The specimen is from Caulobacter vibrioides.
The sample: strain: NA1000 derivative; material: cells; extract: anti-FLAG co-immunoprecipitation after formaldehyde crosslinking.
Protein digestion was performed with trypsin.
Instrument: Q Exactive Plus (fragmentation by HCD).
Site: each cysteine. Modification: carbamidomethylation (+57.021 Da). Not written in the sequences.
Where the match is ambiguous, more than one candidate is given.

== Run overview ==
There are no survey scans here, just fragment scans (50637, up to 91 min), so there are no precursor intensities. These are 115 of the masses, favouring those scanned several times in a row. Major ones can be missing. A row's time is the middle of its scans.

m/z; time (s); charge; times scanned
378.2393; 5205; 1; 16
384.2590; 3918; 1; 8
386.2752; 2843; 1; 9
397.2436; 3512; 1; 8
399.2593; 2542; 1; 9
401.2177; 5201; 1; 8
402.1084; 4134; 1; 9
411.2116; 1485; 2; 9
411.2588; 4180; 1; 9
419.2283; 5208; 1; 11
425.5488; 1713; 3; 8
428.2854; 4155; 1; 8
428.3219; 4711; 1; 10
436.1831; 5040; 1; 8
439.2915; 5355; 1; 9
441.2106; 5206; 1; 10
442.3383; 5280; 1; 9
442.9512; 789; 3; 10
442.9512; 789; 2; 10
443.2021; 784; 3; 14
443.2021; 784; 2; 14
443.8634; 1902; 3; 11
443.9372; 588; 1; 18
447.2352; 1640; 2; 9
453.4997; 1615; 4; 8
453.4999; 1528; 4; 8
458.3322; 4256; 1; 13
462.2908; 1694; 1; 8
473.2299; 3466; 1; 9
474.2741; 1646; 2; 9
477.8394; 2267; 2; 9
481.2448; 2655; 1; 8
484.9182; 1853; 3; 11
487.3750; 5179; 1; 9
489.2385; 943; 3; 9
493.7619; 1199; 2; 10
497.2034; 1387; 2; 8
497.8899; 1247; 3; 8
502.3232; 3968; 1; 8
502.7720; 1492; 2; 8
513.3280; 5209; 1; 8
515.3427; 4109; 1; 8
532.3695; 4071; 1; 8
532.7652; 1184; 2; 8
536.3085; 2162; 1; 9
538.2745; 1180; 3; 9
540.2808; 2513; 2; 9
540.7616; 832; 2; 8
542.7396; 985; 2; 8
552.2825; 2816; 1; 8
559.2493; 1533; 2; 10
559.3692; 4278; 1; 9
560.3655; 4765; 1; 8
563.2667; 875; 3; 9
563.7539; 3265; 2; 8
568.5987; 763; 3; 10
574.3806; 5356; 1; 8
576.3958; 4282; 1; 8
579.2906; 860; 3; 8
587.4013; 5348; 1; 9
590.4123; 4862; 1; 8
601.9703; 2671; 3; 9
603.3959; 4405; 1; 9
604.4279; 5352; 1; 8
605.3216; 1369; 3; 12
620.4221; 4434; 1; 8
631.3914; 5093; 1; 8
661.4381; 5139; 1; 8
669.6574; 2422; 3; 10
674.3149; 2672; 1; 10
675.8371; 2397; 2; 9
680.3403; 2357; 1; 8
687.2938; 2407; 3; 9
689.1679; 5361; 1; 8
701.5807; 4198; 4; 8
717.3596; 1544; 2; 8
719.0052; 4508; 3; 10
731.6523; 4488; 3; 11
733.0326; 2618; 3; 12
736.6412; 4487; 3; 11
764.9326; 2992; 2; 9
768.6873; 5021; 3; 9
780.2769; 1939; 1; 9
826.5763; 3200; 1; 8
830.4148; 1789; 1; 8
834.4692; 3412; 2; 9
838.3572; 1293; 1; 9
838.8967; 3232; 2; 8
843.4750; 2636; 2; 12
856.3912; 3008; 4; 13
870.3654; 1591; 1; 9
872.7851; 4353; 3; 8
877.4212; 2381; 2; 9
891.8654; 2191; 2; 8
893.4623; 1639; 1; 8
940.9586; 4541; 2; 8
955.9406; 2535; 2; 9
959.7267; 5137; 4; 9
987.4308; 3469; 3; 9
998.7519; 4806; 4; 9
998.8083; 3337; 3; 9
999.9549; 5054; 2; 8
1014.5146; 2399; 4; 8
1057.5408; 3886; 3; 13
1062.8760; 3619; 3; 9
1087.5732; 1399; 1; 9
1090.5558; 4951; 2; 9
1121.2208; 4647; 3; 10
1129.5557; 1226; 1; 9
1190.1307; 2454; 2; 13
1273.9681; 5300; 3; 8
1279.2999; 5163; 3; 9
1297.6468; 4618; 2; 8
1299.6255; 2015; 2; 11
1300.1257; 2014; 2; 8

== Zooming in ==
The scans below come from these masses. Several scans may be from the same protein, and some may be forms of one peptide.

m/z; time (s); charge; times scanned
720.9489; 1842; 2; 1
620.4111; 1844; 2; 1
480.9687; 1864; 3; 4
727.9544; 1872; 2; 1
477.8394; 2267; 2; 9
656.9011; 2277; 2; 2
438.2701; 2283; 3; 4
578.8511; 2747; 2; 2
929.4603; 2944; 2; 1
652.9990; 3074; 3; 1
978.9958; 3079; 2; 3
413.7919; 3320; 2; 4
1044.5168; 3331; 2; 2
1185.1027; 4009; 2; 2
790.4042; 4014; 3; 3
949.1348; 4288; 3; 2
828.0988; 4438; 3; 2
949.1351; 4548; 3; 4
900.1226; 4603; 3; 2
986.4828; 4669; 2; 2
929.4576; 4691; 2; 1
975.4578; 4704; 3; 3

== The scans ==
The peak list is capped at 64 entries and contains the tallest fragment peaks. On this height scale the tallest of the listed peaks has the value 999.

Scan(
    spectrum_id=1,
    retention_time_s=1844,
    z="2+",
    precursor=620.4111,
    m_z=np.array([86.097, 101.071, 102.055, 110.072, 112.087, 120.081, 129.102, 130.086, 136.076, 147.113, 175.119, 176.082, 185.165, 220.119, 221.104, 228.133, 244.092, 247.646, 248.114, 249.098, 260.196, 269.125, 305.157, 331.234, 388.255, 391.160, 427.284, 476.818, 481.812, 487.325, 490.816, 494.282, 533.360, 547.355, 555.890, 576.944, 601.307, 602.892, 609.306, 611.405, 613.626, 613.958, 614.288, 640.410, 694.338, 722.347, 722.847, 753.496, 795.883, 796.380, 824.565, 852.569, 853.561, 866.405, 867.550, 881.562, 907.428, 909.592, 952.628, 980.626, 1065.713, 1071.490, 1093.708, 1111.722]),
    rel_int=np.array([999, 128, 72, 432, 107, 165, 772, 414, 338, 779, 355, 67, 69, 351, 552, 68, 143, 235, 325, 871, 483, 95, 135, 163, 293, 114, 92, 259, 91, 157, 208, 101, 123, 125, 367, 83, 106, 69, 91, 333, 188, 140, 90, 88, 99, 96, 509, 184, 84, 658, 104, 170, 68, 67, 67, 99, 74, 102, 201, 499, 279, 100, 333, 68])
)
Fragment assignments:
  86.097 immonium L/I
  102.055 a1
  112.087 immonium R-NH3
  129.102 y1-H2O
  130.086 y1-NH3
  147.113 y1
  228.133 internal VGA
  260.196 y2
  269.125 b2-NH3
  331.234 y3
  388.255 y4
  481.812 b9-H2O^2
  487.325 y5
  490.816 b9^2
  547.355 b10^2
  555.890 y10^2
  611.405 precursor-H2O^2
  640.410 b5
  753.496 b6
  852.569 b7
  909.592 b8
  952.628 a9
  980.626 b9
  1065.713 a10
  1093.708 b10
Matches:
1. ERKLLIVGALK, fairly confident, 95%
From: Soluble lytic murein transglycosylase SdpA (sdpA, A0A0H3C7P1)

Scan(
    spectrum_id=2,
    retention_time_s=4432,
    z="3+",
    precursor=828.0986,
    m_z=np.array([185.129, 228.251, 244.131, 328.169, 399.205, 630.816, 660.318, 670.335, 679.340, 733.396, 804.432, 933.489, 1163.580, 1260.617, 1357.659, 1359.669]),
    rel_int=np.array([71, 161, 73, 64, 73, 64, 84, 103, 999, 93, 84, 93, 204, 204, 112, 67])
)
Fragment assignments:
  185.129 b2
  328.169 internal PMV
  399.205 internal PMVA
  630.816 y11^2
  660.318 internal PMVANF
  670.335 y12-H2O^2
  679.340 y12^2
  733.396 y6
  804.432 y7
  933.489 y8
  1163.580 y10
  1260.617 y11
  1357.659 y12
Matches:
1. LALPMVANFPAPPTEEASTAIWR, fairly confident, 90%
From: Soluble lytic murein transglycosylase SdpA (sdpA, A0A0H3C7P1)

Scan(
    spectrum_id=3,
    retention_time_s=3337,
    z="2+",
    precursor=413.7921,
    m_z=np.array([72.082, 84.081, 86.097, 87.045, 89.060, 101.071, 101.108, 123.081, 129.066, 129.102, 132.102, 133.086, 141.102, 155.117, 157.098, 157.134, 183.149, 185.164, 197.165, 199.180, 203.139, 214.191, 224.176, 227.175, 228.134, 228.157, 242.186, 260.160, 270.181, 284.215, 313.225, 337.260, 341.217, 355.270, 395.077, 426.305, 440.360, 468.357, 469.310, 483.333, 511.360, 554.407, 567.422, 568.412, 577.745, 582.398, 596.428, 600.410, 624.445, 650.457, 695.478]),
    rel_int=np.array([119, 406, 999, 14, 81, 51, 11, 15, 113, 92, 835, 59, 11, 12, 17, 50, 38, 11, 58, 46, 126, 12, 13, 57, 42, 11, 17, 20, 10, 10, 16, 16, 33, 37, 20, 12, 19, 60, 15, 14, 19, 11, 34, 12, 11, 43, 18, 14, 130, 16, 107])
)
Fragment assignments:
  72.082 immonium V
  84.081 immonium K-NH3
  86.097 immonium L/I
  101.071 internal GA-CO
  101.108 a1
  129.066 internal GA
  129.102 internal VG-CO
  132.102 y1
  157.098 internal VG
  199.180 internal LL-CO
  203.139 y2
  214.191 a2
  224.176 b2-H2O
  227.175 internal LL
  228.134 internal VGA
  242.186 b2
  260.160 y3
  270.181 internal IVG
  284.215 b5^2
  337.260 b3-H2O
  341.217 y4-H2O
  355.270 b3
  440.360 a4
  468.357 b4
  567.422 b5
  624.445 b6
  695.478 b7
Matches:
1. KLLIVGAL, confident, 99%
From: Soluble lytic murein transglycosylase SdpA (sdpA, A0A0H3C7P1)

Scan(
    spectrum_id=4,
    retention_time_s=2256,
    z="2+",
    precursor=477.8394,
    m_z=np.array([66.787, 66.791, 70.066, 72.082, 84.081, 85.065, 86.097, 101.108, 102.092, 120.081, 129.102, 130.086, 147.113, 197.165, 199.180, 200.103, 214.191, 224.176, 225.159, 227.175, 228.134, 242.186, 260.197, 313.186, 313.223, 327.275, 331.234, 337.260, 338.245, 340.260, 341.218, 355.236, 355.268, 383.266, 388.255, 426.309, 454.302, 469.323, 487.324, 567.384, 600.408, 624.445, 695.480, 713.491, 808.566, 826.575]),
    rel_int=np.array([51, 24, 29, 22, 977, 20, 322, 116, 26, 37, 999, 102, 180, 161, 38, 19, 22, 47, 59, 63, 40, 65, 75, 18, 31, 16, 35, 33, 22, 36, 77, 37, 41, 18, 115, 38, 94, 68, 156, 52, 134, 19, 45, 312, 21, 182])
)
Relative to scan 3, this peptide measures about 128.09 Da heavier. The peaks in common include that scan's b2, b3, b6 and b7. Moved by the same mass: scan 3's y1 to 260.197 (y2 here), y2 to 331.234 (y3 here), y3 to 388.255 (y4 here).
Fragment assignments:
  72.082 immonium V
  84.081 immonium K-NH3
  86.097 immonium L/I
  101.108 a1
  129.102 y1-H2O
  130.086 y1-NH3
  147.113 y1
  199.180 internal LL-CO
  214.191 a2
  224.176 b2-H2O
  225.159 b2-NH3
  227.175 internal LL
  228.134 internal VGA
  242.186 b2
  260.197 y2
  313.223 y3-H2O
  327.275 a3
  331.234 y3
  337.260 b3-H2O
  338.245 b3-NH3
  340.260 internal LLI
  341.218 internal IVGA
  355.268 b3
  383.266 internal LIVG
  388.255 y4
  469.323 precursor-NH3^2
  487.324 y5
  600.408 y6
  624.445 b6
  695.480 b7
  713.491 y7
  808.566 b8
  826.575 y8
Matches:
1. KLLIVGALK, confident, 99%
From: Soluble lytic murein transglycosylase SdpA (sdpA, A0A0H3C7P1)

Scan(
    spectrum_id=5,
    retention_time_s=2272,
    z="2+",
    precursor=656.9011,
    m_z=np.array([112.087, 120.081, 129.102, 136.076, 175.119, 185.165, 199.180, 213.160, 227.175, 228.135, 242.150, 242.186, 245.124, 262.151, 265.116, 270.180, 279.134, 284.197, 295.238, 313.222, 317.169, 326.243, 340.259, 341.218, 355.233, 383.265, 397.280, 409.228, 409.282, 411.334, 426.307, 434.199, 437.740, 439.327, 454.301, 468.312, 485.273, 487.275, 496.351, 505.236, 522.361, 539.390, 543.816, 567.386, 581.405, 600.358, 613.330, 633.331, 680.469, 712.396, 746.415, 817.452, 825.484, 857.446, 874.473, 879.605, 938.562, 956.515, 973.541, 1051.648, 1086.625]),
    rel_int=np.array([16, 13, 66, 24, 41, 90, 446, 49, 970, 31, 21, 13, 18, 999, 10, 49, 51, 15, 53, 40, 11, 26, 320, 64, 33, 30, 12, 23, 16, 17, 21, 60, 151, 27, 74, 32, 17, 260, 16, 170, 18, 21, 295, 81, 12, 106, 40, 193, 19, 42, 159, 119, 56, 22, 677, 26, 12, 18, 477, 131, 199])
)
Fragment assignments:
  112.087 immonium R-NH3
  175.119 y1
  185.165 internal IV-CO
  199.180 a2
  213.160 internal IV
  227.175 b2
  228.135 internal VGA
  242.150 internal GAL
  242.186 internal LK
  245.124 y2-NH3
  262.151 y2
  270.180 internal IVG
  313.222 internal ALK
  317.169 y6^2
  326.243 internal LIV
  340.259 b3
  341.218 internal IVGA
  383.265 internal LIVG
  409.228 y8^2
  411.334 a4
  434.199 y4
  437.740 y9^2
  439.327 b4
  487.275 y10^2
  496.351 b5
  505.236 y5
  539.390 a6
  543.816 y11^2
  567.386 b6
  600.358 y12^2
  633.331 y6
  680.469 b7
  746.415 y7
  817.452 y8
  857.446 y9-NH3
  874.473 y9
  879.605 b9
  956.515 y10-NH3
  973.541 y10
  1051.648 b11
  1086.625 y11
Matches:
1. LLIVGALKAGDSR, confident, 99%
From: Soluble lytic murein transglycosylase SdpA (sdpA, A0A0H3C7P1)

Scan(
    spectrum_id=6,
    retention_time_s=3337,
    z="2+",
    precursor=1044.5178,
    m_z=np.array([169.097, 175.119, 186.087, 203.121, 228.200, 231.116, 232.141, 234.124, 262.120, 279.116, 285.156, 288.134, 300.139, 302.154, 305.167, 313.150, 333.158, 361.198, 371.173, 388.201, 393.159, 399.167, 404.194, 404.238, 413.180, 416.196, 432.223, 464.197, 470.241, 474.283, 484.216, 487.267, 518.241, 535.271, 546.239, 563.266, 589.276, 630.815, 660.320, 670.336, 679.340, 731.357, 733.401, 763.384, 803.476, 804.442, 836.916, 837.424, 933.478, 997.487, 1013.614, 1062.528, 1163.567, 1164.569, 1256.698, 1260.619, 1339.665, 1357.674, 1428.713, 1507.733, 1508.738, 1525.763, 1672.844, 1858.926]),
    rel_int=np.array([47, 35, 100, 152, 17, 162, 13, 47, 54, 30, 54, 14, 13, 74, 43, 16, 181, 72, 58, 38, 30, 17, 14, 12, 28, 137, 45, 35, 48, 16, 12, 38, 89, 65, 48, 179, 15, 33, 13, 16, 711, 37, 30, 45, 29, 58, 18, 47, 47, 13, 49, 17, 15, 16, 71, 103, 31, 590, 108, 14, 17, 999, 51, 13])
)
Against scan 2, this peptide measures about 394.25 Da lighter. Recurring here: that scan's y6, y7, y8, y10, y11, y11^2, y12 and y12^2.
Fragment assignments:
  169.097 internal PA
  175.119 y1
  186.087 internal AN
  203.121 a2
  231.116 b2
  234.124 internal NF-CO
  262.120 internal NF
  285.156 internal VAN
  302.154 b3
  333.158 internal ANF
  361.198 y2
  388.201 a4
  399.167 b4-NH3
  416.196 b4
  432.223 internal VANF
  474.283 y3
  535.271 a5
  546.239 b5-NH3
  563.266 b5
  630.815 y11^2
  660.320 b6
  670.336 y12-H2O^2
  679.340 y12^2
  731.357 b7
  733.401 y6
  763.384 y14^2
  804.442 y7
  836.916 y15^2
  933.478 y8
  1062.528 y9
  1163.567 y10
  1164.569 y10 iso1
  1260.619 y11
  1339.665 y12-H2O
  1357.674 y12
  1428.713 y13
  1508.738 y14-NH3
  1525.763 y14
  1672.844 y15
Matches:
1. MVANFPAPPTEEASTAIWR, confident, 99%
From: Soluble lytic murein transglycosylase SdpA (sdpA, A0A0H3C7P1)

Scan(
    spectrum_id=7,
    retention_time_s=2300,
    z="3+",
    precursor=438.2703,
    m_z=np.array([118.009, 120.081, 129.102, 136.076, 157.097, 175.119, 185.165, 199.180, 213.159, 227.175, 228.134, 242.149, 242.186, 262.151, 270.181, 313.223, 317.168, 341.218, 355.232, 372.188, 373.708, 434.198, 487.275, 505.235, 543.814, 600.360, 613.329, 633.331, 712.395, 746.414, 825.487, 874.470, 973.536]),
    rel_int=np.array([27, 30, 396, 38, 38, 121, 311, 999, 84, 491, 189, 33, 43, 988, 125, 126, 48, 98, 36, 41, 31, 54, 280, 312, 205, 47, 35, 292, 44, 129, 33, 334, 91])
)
Same neutral mass as scan 5, at another charge and at about the same time. The peaks in common include that scan's y6, y6^2, y7, y9, y10, y10^2, y11^2 and y12^2.
Fragment assignments:
  129.102 internal VG-CO
  157.097 internal VG
  175.119 y1
  185.165 internal IV-CO
  199.180 a2
  213.159 internal IV
  227.175 b2
  228.134 internal VGA
  242.149 internal GAL
  242.186 internal LK
  262.151 y2
  270.181 internal IVG
  313.223 internal ALK
  317.168 y6^2
  341.218 internal IVGA
  372.188 internal KAGD
  373.708 y7^2
  434.198 y4
  487.275 y10^2
  505.235 y5
  543.814 y11^2
  600.360 y12^2
  633.331 y6
  746.414 y7
  874.470 y9
  973.536 y10
Matches:
1. LLIVGALKAGDSR, confident, 99%
From: Soluble lytic murein transglycosylase SdpA (sdpA, A0A0H3C7P1)

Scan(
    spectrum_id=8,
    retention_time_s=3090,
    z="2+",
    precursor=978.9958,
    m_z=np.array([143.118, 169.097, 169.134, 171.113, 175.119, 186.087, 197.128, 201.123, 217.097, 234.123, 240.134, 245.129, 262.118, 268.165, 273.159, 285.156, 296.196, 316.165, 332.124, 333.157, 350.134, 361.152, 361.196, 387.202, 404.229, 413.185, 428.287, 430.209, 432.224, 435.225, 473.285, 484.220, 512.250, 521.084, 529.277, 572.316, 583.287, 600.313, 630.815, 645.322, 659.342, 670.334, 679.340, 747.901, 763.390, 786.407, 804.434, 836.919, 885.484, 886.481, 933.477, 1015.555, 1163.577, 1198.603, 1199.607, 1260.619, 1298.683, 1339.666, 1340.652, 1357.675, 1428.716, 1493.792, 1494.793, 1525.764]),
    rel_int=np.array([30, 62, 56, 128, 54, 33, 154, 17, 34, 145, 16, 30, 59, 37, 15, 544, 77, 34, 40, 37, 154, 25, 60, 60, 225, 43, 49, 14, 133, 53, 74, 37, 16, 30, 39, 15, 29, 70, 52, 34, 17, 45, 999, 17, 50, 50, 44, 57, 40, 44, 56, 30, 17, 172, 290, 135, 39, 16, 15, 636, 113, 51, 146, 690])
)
Against scan 6, the neutral mass is about 131.04 Da lighter. Shared peaks include that scan's y11, y11^2, y12, y12^2, y13, y14, y14^2 and y15^2. Moved by the same mass: that scan's b3 to 171.113 (b2 here), b4 to 285.156 (b3 here), b5 to 432.224 (b4 here), b6 to 529.277 (b5 here), b7 to 600.313 (b6 here).
Fragment assignments:
  143.118 a2
  169.097 internal PA
  171.113 b2
  175.119 y1
  186.087 internal AN
  234.123 internal NF-CO
  245.129 internal FP
  262.118 internal NF
  285.156 b3
  316.165 internal FPA
  333.157 internal ANF
  361.196 y2
  404.229 a4
  430.209 internal ANFP
  432.224 b4
  512.250 b5-NH3
  529.277 b5
  572.316 a6
  583.287 b6-NH3
  600.313 b6
  630.815 y11^2
  670.334 y12-H2O^2
  679.340 y12^2
  763.390 y14^2
  804.434 y7
  836.919 y15^2
  933.477 y8
  1163.577 y10
  1260.619 y11
  1339.666 y12-H2O
  1340.652 y12-NH3
  1357.675 y12
  1428.716 y13
  1525.764 y14
Matches:
1. VANFPAPPTEEASTAIWR, confident, 99%
From: Soluble lytic murein transglycosylase SdpA (sdpA, A0A0H3C7P1)

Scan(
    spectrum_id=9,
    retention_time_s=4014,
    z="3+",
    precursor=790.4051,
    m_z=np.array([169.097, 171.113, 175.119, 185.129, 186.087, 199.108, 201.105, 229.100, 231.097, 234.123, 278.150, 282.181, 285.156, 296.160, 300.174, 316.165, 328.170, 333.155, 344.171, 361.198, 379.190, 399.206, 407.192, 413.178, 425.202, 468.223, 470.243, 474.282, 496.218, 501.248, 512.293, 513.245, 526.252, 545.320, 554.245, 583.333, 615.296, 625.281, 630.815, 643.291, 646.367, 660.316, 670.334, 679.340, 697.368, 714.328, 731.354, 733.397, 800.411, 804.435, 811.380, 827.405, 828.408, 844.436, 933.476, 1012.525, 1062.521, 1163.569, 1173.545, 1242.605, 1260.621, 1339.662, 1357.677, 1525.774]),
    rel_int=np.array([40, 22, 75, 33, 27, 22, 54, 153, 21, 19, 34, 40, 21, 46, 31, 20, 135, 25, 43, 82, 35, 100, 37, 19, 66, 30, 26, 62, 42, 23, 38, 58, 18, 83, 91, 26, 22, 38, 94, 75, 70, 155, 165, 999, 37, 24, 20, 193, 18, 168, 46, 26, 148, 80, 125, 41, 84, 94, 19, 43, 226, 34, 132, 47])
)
Compared with scan 2, the neutral mass is about 113.08 Da lighter. Recurring here: scan 2's y6, y7, y8, y10, y11, y11^2, y12 and y12^2.
Fragment assignments:
  169.097 internal PA
  171.113 internal VA
  175.119 y1
  185.129 b2
  186.087 internal AN
  199.108 internal PT
  201.105 internal PM-CO
  229.100 internal PM
  231.097 internal TE
  278.150 internal PPT-H2O
  282.181 b3
  285.156 internal VAN
  296.160 internal PPT
  316.165 internal FPA
  328.170 internal PMV
  333.155 internal ANF
  344.171 y2-NH3
  361.198 y2
  399.206 internal PMVA
  425.202 internal PPTE
  474.282 y3
  512.293 b5
  513.245 internal PMVAN
  545.320 y4
  554.245 internal PPTEE
  583.333 b6
  625.281 internal PPTEEA
  630.815 y11^2
  646.367 y5
  660.316 internal PMVANF
  670.334 y12-H2O^2
  679.340 y12^2
  697.368 b7
  733.397 y6
  804.435 y7
  827.405 b8-NH3
  828.408 y15-NH3^2
  844.436 b8
  933.476 y8
  1012.525 b10
  1062.521 y9
  1163.569 y10
  1242.605 y11-H2O
  1260.621 y11
  1339.662 y12-H2O
  1357.677 y12
  1525.774 y14
Matches:
1. ALPMVANFPAPPTEEASTAIWR, confident, 99%
From: Soluble lytic murein transglycosylase SdpA (sdpA, A0A0H3C7P1)

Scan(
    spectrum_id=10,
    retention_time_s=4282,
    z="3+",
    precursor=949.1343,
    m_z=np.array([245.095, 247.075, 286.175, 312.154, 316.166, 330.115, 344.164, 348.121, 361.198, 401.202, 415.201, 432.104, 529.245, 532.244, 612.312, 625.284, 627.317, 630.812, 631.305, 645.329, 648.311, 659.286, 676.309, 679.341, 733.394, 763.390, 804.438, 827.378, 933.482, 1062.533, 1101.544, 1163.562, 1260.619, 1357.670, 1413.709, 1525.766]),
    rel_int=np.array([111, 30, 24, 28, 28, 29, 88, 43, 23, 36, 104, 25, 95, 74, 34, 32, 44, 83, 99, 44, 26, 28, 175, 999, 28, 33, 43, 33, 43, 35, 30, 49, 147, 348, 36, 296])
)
Against scan 2, the neutral mass is about 363.11 Da heavier. Recurring here: scan 2's y6, y7, y8, y10, y11, y11^2, y12 and y12^2.
Fragment assignments:
  245.095 internal PM[Oxidation]
  247.075 b2
  286.175 internal TLA
  316.166 internal FPA
  330.115 b3-H2O
  344.164 internal PM[Oxidation]V
  348.121 b3
  361.198 y2
  401.202 internal DTLA
  415.201 internal PM[Oxidation]VA
  529.245 internal PM[Oxidation]VAN
  532.244 b5
  625.284 internal PPTEEA
  627.317 b6-H2O
  630.812 y11^2
  645.329 b6
  676.309 internal PM[Oxidation]VANF
  679.341 y12^2
  733.394 y6
  763.390 y14^2
  804.438 y7
  933.482 y8
  1062.533 y9
  1163.562 y10
  1260.619 y11
  1357.670 y12
  1525.766 y14
Matches:
1. MDTLALPM[Oxidation]VANFPAPPTEEASTAIWR, fairly confident, 90%
2. MDTLALP[Oxidation]MVANFPAPPTEEASTAIWR, doubtful, 5%
From: Soluble lytic murein transglycosylase SdpA (sdpA, A0A0H3C7P1)

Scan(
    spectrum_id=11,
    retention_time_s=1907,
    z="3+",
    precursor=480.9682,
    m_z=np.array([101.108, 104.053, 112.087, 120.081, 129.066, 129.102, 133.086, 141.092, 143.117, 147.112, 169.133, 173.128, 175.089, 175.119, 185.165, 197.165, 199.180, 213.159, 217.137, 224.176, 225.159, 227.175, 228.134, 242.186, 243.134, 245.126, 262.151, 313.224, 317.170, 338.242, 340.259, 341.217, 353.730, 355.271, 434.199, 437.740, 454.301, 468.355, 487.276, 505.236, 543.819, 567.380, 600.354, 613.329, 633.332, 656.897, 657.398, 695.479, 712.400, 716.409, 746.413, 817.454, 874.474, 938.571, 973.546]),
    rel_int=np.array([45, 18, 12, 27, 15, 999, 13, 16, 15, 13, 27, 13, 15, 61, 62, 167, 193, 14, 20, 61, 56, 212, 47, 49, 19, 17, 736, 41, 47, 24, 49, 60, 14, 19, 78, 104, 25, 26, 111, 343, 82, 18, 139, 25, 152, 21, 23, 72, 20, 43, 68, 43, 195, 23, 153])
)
Against scan 7, the neutral mass is about 128.09 Da heavier. Shared peaks include that scan's y6, y6^2, y7, y9, y10, y10^2, y11^2 and y12^2. Moved by the same mass: that scan's b2 to 355.271 (b3 here).
Fragment assignments:
  101.108 a1
  112.087 immonium R-NH3
  129.066 internal GA
  169.133 b3-H2O^2
  175.119 y1
  185.165 internal IV-CO
  199.180 internal LL-CO
  213.159 internal IV
  224.176 b2-H2O
  225.159 b2-NH3
  227.175 internal LL
  228.134 internal VGA
  242.186 b2
  245.126 y2-NH3
  262.151 y2
  313.224 internal ALK
  317.170 y6^2
  338.242 b3-NH3
  340.259 internal LLI
  341.217 internal IVGA
  355.271 b3
  434.199 y4
  437.740 y9^2
  468.355 b4
  487.276 y10^2
  505.236 y5
  543.819 y11^2
  600.354 y12^2
  633.332 y6
  656.897 y13^2
  657.398 y13^2 iso1
  695.479 b7
  746.413 y7
  817.454 y8
  874.474 y9
  973.546 y10
Matches:
1. KLLIVGALKAGDSR, confident, 99%
From: Soluble lytic murein transglycosylase SdpA (sdpA, A0A0H3C7P1)

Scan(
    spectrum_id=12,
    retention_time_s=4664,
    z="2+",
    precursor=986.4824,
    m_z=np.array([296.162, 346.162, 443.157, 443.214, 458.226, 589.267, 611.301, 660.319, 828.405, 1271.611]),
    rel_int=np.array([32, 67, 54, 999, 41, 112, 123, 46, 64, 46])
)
Fragment assignments:
  296.162 internal PPT
  346.162 y3
  443.214 y4
  589.267 b6
  611.301 y6
  660.319 internal PMVANF
Matches:
1. GMDTLALPMVANFPAPPTE, tentative, 60%
From: Soluble lytic murein transglycosylase SdpA (sdpA, A0A0H3C7P1), if the peptide is right

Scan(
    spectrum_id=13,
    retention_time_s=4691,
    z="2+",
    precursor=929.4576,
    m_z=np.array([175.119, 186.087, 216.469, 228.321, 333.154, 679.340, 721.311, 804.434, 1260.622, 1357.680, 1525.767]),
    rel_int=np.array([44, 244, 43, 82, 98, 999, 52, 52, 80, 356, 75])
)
Compared with scan 8, this peptide measures about 99.08 Da lighter. Shared peaks include scan 8's y1, y7, y11, y12, y12^2 and y14. Shifted by that mass: that scan's b4 to 333.154 (b3 here).
Fragment assignments:
  175.119 y1
  186.087 b2
  333.154 b3
  679.340 y12^2
  804.434 y7
  1260.622 y11
  1357.680 y12
  1525.767 y14
Matches:
1. ANFPAPPTEEASTAIWR, fairly confident, 90%
From: Soluble lytic murein transglycosylase SdpA (sdpA, A0A0H3C7P1)

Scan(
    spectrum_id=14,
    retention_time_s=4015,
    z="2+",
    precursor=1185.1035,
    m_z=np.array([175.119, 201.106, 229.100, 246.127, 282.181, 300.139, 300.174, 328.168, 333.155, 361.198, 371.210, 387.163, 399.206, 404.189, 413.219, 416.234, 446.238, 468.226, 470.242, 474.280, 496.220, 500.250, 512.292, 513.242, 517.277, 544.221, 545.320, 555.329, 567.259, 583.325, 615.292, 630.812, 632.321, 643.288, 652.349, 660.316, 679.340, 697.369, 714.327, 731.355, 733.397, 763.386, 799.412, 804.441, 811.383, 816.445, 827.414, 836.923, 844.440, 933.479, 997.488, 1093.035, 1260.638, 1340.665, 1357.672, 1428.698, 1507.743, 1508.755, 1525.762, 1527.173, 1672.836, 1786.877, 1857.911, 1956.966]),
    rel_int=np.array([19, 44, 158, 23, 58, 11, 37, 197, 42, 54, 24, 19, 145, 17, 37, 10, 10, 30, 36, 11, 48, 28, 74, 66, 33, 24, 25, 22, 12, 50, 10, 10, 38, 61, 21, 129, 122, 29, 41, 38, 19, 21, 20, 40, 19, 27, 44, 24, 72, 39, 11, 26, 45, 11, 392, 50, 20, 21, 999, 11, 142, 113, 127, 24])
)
The same neutral mass as scan 9, at another charge and at about the same time. Recurring here: that scan's y6, y7, y8, y11, y11^2, y12, y12^2 and y14.
Fragment assignments:
  175.119 y1
  201.106 internal PM-CO
  229.100 internal PM
  282.181 b3
  328.168 internal PMV
  333.155 internal ANF
  361.198 y2
  371.210 internal AIW
  399.206 internal PMVA
  413.219 b4
  474.280 y3
  512.292 b5
  545.320 y4
  555.329 a6
  583.325 b6
  630.812 y11^2
  660.316 internal PMVANF
  679.340 y12^2
  697.369 b7
  733.397 y6
  763.386 y14^2
  804.441 y7
  816.445 a8
  827.414 b8-NH3
  836.923 y15^2
  844.440 b8
  933.479 y8
  1093.035 y20^2
  1260.638 y11
  1340.665 y12-NH3
  1357.672 y12
  1428.698 y13
  1507.743 y14-H2O
  1508.755 y14-NH3
  1525.762 y14
  1672.836 y15
  1786.877 y16
  1857.911 y17
  1956.966 y18
Matches:
1. ALPMVANFPAPPTEEASTAIWR, confident, 99%
From: Soluble lytic murein transglycosylase SdpA (sdpA, A0A0H3C7P1)

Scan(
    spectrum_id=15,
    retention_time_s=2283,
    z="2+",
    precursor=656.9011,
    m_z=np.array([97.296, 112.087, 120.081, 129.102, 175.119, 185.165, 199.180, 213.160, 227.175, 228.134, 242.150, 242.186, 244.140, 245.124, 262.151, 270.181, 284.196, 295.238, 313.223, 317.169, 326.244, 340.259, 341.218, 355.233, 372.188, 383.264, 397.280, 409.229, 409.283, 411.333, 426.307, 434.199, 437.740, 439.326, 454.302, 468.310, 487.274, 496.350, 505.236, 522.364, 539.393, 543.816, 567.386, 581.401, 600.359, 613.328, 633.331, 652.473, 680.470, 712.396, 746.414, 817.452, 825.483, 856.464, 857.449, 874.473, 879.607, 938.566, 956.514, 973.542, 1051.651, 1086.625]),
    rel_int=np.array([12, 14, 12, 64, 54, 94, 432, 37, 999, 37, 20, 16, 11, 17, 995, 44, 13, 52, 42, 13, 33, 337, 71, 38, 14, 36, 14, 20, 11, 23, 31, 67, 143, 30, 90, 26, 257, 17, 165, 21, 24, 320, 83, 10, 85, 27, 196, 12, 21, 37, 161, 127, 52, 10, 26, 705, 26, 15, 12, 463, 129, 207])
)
The same precursor as scan 5 and at about the same time. The peaks in common include scan 5's y8^2, y9, y9^2, y10, y10^2, y11, y11^2 and y12^2.
Fragment assignments:
  112.087 immonium R-NH3
  175.119 y1
  185.165 internal IV-CO
  199.180 a2
  213.160 internal IV
  227.175 b2
  228.134 internal VGA
  242.150 internal GAL
  242.186 internal LK
  244.140 y2-H2O
  245.124 y2-NH3
  262.151 y2
  270.181 internal IVG
  313.223 internal ALK
  317.169 y6^2
  326.244 internal LIV
  340.259 b3
  341.218 internal IVGA
  372.188 internal KAGD
  383.264 internal LIVG
  409.229 y8^2
  411.333 a4
  434.199 y4
  437.740 y9^2
  439.326 b4
  487.274 y10^2
  496.350 b5
  505.236 y5
  539.393 a6
  543.816 y11^2
  567.386 b6
  600.359 y12^2
  633.331 y6
  652.473 a7
  680.470 b7
  746.414 y7
  817.452 y8
  856.464 y9-H2O
  857.449 y9-NH3
  874.473 y9
  879.607 b9
  956.514 y10-NH3
  973.542 y10
  1051.651 b11
  1086.625 y11
Matches:
1. LLIVGALKAGDSR, confident, 99%
From: Soluble lytic murein transglycosylase SdpA (sdpA, A0A0H3C7P1)

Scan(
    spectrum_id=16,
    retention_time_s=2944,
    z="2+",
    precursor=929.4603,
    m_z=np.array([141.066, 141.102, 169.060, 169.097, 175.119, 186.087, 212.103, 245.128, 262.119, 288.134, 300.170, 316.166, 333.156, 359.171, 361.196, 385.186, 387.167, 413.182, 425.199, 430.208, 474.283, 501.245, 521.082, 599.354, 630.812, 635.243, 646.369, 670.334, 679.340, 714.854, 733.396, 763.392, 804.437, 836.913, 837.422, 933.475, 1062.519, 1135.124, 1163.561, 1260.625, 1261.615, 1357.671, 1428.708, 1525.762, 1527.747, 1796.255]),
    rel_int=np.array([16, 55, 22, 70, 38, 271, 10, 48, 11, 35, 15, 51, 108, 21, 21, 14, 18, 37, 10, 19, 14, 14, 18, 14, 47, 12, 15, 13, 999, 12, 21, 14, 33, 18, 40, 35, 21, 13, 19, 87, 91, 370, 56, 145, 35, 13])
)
The same precursor as scan 13, but 29 min earlier. Shared peaks include scan 13's b2, b3, y1, y7, y11, y12, y12^2 and y14.
Fragment assignments:
  141.102 internal PA-CO
  169.060 b2-NH3
  169.097 internal PA
  175.119 y1
  186.087 b2
  245.128 internal FP
  262.119 internal NF
  300.170 internal IW
  316.166 internal FPA
  333.156 b3
  359.171 internal NFP
  361.196 y2
  413.182 b4-NH3
  425.199 internal PPTE
  430.208 b4
  474.283 y3
  501.245 b5
  630.812 y11^2
  646.369 y5
  670.334 y12-H2O^2
  679.340 y12^2
  714.854 y13^2
  733.396 y6
  763.392 y14^2
  804.437 y7
  836.913 y15^2
  933.475 y8
  1062.519 y9
  1163.561 y10
  1260.625 y11
  1357.671 y12
  1428.708 y13
  1525.762 y14
Matches:
1. ANFPAPPTEEASTAIWR, confident, 99%
From: Soluble lytic murein transglycosylase SdpA (sdpA, A0A0H3C7P1)

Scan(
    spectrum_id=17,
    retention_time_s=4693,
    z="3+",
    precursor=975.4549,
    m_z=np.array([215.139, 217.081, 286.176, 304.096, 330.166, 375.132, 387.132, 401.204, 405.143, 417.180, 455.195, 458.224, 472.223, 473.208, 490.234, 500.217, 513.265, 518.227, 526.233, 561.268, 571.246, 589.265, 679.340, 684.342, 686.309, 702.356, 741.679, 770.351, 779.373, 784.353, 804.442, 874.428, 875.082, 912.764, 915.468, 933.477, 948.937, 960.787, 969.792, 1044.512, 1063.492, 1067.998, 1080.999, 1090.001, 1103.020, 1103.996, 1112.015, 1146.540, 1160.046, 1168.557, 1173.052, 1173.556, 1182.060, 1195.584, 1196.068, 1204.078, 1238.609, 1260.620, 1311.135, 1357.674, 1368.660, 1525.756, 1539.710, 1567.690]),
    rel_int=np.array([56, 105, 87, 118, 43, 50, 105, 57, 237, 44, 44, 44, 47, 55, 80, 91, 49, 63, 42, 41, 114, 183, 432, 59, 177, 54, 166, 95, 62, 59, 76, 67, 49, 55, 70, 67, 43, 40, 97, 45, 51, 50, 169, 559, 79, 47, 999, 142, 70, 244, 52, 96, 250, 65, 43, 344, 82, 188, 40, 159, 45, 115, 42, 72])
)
Fragment assignments: none
Matches: no peptide assigned

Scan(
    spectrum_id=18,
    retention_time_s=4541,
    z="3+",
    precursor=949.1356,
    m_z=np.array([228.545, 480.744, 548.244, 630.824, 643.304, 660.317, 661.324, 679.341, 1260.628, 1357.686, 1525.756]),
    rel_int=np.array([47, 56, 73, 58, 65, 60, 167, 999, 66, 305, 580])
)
Same precursor as scan 10, but 4 min later. A modification may sit on another residue here, which would move the fragments between the two sites. Recurring here: scan 10's y11, y11^2, y12, y12^2 and y14.
Fragment assignments:
  548.244 b5
  630.824 y11^2
  643.304 b6-H2O
  660.317 internal PMVANF
  661.324 b6
  679.341 y12^2
  1260.628 y11
  1357.686 y12
  1525.756 y14
Matches:
1. M[Oxidation]DTLALPMVANFPAPPTEEASTAIWR, tentative, 60%
From: Soluble lytic murein transglycosylase SdpA (sdpA, A0A0H3C7P1), if the peptide is right

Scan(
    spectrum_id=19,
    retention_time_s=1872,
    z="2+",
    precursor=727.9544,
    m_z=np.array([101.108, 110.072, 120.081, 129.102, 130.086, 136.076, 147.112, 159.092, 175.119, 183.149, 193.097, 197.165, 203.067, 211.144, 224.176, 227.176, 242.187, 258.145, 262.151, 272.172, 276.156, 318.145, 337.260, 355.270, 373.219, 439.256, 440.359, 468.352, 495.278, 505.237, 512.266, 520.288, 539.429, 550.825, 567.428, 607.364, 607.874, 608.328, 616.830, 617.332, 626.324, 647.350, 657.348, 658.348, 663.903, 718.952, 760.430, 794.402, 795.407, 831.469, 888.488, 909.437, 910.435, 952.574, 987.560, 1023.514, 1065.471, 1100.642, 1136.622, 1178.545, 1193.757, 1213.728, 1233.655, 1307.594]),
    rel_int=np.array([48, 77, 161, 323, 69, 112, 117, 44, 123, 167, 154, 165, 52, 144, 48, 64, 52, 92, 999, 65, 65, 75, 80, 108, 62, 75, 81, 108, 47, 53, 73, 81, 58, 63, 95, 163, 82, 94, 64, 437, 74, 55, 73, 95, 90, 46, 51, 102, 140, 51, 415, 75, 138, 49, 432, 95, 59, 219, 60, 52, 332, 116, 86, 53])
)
Against scan 11, this peptide measures about 14.01 Da heavier. Recurring here: scan 11's b2, b3, b4, y1, y2 and y5. Moved by the same mass: scan 11's y6 to 647.350, y7 to 760.430, y8 to 831.469, y9 to 888.488, y10 to 987.560.
Fragment assignments:
  101.108 a1
  175.119 y1
  203.067 internal DS
  224.176 b2-H2O
  227.176 internal LL
  242.187 b2
  262.151 y2
  337.260 b3-H2O
  355.270 b3
  440.359 a4
  468.352 b4
  505.237 y5
  539.429 a5
  550.825 y11^2
  567.428 b5
  607.364 y12^2
  647.350 y6
  663.903 y13^2
  718.952 precursor-H2O^2
  760.430 y7
  831.469 y8
  888.488 y9
  987.560 y10
  1100.642 y11
  1193.757 b12
  1213.728 y12
Matches:
1. KLLIVGALK[Methyl]AGDSR, fairly confident, 85%
From: Soluble lytic murein transglycosylase SdpA (sdpA, A0A0H3C7P1)

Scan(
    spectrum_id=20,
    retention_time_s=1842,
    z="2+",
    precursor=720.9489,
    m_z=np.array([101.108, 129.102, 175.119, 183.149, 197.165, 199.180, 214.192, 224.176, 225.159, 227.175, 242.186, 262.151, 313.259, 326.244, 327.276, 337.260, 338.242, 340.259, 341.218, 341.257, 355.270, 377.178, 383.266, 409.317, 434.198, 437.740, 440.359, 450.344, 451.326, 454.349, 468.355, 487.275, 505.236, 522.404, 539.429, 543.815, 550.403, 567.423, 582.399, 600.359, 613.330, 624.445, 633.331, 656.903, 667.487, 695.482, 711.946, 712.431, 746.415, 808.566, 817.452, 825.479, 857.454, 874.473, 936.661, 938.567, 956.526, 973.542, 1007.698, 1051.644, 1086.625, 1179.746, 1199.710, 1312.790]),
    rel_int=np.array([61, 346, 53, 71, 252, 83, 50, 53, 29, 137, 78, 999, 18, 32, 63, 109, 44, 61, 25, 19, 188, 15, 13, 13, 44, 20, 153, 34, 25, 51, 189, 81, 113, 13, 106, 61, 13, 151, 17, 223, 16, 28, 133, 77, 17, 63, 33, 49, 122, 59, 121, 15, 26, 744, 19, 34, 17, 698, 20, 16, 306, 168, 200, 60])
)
The same neutral mass as scan 11, at another charge. Recurring here: scan 11's y8, y9, y9^2, y10, y10^2, y11^2, y12^2 and y13^2.
Fragment assignments:
  101.108 a1
  175.119 y1
  199.180 internal LL-CO
  214.192 a2
  224.176 b2-H2O
  225.159 b2-NH3
  227.175 internal LL
  242.186 b2
  262.151 y2
  326.244 internal LIV
  327.276 a3
  337.260 b3-H2O
  338.242 b3-NH3
  340.259 internal LLI
  341.218 internal IVGA
  355.270 b3
  377.178 y3
  383.266 internal LIVG
  434.198 y4
  437.740 y9^2
  440.359 a4
  450.344 b4-H2O
  451.326 b4-NH3
  468.355 b4
  487.275 y10^2
  505.236 y5
  539.429 a5
  543.815 y11^2
  567.423 b5
  600.359 y12^2
  624.445 b6
  633.331 y6
  656.903 y13^2
  667.487 a7
  695.482 b7
  711.946 precursor-H2O^2
  712.431 precursor-NH3^2
  746.415 y7
  808.566 b8
  817.452 y8
  857.454 y9-NH3
  874.473 y9
  936.661 b9
  973.542 y10
  1007.698 b10
  1086.625 y11
  1179.746 b12
  1199.710 y12
  1312.790 y13
Matches:
1. KLLIVGALKAGDSR, confident, 99%
From: Soluble lytic murein transglycosylase SdpA (sdpA, A0A0H3C7P1)

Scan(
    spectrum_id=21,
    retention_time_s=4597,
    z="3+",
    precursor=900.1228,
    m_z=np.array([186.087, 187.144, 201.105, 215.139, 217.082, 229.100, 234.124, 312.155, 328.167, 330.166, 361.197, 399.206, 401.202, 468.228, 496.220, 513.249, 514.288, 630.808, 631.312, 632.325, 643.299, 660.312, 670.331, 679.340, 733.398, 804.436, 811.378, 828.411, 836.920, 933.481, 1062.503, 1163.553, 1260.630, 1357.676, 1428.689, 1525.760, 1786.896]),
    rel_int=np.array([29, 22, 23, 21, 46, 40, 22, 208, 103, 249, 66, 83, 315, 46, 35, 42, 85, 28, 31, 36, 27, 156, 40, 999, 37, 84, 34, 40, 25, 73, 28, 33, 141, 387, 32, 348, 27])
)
Compared with scan 2, this peptide measures about 216.07 Da heavier. Recurring here: scan 2's y6, y7, y8, y11, y11^2, y12 and y12^2. Shifted by that mass: that scan's b2 to 401.202 (b4 here).
Fragment assignments:
  186.087 internal AN
  187.144 internal TL-CO
  201.105 internal PM-CO
  215.139 internal TL
  217.082 b2
  229.100 internal PM
  312.155 b3-H2O
  328.167 internal PMV
  330.166 b3
  361.197 y2
  399.206 internal PMVA
  401.202 b4
  513.249 internal PMVAN
  514.288 b5
  630.808 y11^2
  631.312 y11^2 iso1
  670.331 y12-H2O^2
  679.340 y12^2
  733.398 y6
  804.436 y7
  828.411 y15-NH3^2
  836.920 y15^2
  933.481 y8
  1163.553 y10
  1260.630 y11
  1357.676 y12
  1525.760 y14
  1786.896 y16
Matches:
1. DTLALPMVANFPAPPTEEASTAIWR, confident, 99%
From: Soluble lytic murein transglycosylase SdpA (sdpA, A0A0H3C7P1)

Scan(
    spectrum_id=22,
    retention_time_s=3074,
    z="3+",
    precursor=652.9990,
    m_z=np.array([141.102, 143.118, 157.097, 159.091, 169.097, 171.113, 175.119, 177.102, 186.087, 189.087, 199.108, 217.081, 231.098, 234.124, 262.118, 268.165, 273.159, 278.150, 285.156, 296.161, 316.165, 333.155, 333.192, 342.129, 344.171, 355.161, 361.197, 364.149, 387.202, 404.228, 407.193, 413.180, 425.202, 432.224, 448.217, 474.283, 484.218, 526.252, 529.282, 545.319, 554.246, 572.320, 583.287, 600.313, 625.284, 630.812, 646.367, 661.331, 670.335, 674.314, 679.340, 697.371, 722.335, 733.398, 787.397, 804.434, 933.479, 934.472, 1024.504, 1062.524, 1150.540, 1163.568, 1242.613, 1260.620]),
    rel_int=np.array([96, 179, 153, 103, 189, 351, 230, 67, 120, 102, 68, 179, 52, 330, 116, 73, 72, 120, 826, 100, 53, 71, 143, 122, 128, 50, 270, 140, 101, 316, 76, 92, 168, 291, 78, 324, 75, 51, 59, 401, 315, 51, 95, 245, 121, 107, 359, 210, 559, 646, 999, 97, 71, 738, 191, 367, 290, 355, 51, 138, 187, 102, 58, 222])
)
Same neutral mass as scan 8, in a different charge state and at about the same time. Recurring here: that scan's y1, y2, y7, y8, y10, y11, y11^2 and y12^2.
Fragment assignments:
  141.102 internal PA-CO
  143.118 a2
  159.091 immonium W
  169.097 internal PA
  171.113 b2
  175.119 y1
  186.087 internal AN
  189.087 internal ST
  199.108 internal PT
  231.098 internal TE
  234.124 internal NF-CO
  262.118 internal NF
  278.150 internal PPT-H2O
  285.156 b3
  296.161 internal PPT
  316.165 internal FPA
  333.155 internal ANF
  344.171 y2-NH3
  361.197 y2
  404.228 a4
  425.202 internal PPTE
  432.224 b4
  474.283 y3
  529.282 b5
  545.319 y4
  554.246 internal PPTEE
  572.320 a6
  583.287 b6-NH3
  600.313 b6
  625.284 internal PPTEEA
  630.812 y11^2
  646.367 y5
  670.335 y12-H2O^2
  679.340 y12^2
  697.371 b7
  733.398 y6
  804.434 y7
  933.479 y8
  1024.504 b10
  1062.524 y9
  1163.568 y10
  1242.613 y11-H2O
  1260.620 y11
Matches:
1. VANFPAPPTEEASTAIWR, confident, 99%
From: Soluble lytic murein transglycosylase SdpA (sdpA, A0A0H3C7P1)

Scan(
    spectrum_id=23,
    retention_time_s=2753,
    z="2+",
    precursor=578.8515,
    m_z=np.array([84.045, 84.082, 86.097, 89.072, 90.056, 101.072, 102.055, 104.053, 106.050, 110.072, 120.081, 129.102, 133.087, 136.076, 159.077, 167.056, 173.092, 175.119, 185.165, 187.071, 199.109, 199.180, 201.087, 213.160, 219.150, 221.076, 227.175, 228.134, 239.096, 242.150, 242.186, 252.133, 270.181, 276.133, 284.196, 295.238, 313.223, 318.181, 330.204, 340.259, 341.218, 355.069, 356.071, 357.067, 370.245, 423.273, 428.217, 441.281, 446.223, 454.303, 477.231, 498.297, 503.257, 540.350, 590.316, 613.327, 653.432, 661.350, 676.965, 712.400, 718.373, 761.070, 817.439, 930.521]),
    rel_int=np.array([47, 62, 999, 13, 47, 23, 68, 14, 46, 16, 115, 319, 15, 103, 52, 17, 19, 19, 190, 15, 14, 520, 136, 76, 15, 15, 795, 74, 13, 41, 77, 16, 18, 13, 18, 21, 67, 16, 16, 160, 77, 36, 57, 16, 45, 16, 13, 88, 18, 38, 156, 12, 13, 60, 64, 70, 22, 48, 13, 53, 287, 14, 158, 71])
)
Against scan 5, the neutral mass is about 156.10 Da lighter. Recurring here: that scan's b2 and b3. Shifted by that mass: that scan's y2 to 106.050 (y1 here), y6 to 477.231 (y5 here), y7 to 590.316 (y6 here), y8 to 661.350 (y7 here), y9 to 718.373 (y8 here).
Fragment assignments:
  84.082 immonium K-NH3
  86.097 immonium L/I
  106.050 y1
  185.165 internal IV-CO
  199.180 a2
  213.160 internal IV
  221.076 y2
  227.175 b2
  228.134 internal VGA
  242.150 internal GAL
  242.186 internal LK
  270.181 internal IVG
  313.223 internal ALK
  340.259 b3
  341.218 internal IVGA
  370.245 internal GALK
  477.231 y5
  590.316 y6
  661.350 y7
  718.373 y8
  817.439 y9
  930.521 y10
Matches:
1. LLIVGALKAGDS, confident, 99%
From: Soluble lytic murein transglycosylase SdpA (sdpA, A0A0H3C7P1)

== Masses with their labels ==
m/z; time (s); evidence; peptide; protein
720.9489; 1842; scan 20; KLLIVGALKAGDSR; sdpA
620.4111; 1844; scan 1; ERKLLIVGALK; sdpA
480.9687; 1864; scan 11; KLLIVGALKAGDSR; sdpA
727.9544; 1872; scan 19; KLLIVGALK[Methyl]AGDSR; sdpA
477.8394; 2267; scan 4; KLLIVGALK; sdpA
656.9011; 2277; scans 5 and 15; LLIVGALKAGDSR; sdpA
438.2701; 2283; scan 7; LLIVGALKAGDSR; sdpA
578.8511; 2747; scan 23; LLIVGALKAGDS; sdpA
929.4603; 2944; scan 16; ANFPAPPTEEASTAIWR; sdpA
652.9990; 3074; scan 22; VANFPAPPTEEASTAIWR; sdpA
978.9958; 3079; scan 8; VANFPAPPTEEASTAIWR; sdpA
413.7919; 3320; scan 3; KLLIVGAL; sdpA
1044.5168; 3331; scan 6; MVANFPAPPTEEASTAIWR; sdpA
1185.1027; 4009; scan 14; ALPMVANFPAPPTEEASTAIWR; sdpA
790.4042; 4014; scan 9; ALPMVANFPAPPTEEASTAIWR; sdpA
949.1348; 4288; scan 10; MDTLALPM[Oxidation]VANFPAPPTEEASTAIWR (site uncertain); sdpA
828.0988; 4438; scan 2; LALPMVANFPAPPTEEASTAIWR; sdpA
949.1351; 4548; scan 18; M[Oxidation]DTLALPMVANFPAPPTEEASTAIWR (uncertain); sdpA, if the peptide is right
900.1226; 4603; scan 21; DTLALPMVANFPAPPTEEASTAIWR; sdpA
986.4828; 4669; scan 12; GMDTLALPMVANFPAPPTE (uncertain); sdpA, if the peptide is right
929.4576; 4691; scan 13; ANFPAPPTEEASTAIWR; sdpA
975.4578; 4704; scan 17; no label; -

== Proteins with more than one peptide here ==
- Scans 1, 2, 3, 4, 5, 6, 7, 8, 9, 10, 11, 13, 14, 15, 16, 19, 20, 21, 22 and 23: 13 peptides of Soluble lytic murein transglycosylase SdpA (sdpA, A0A0H3C7P1). These scans cover residues 280-321 of its 699 residues. Scans 12 and 18 may belong here too.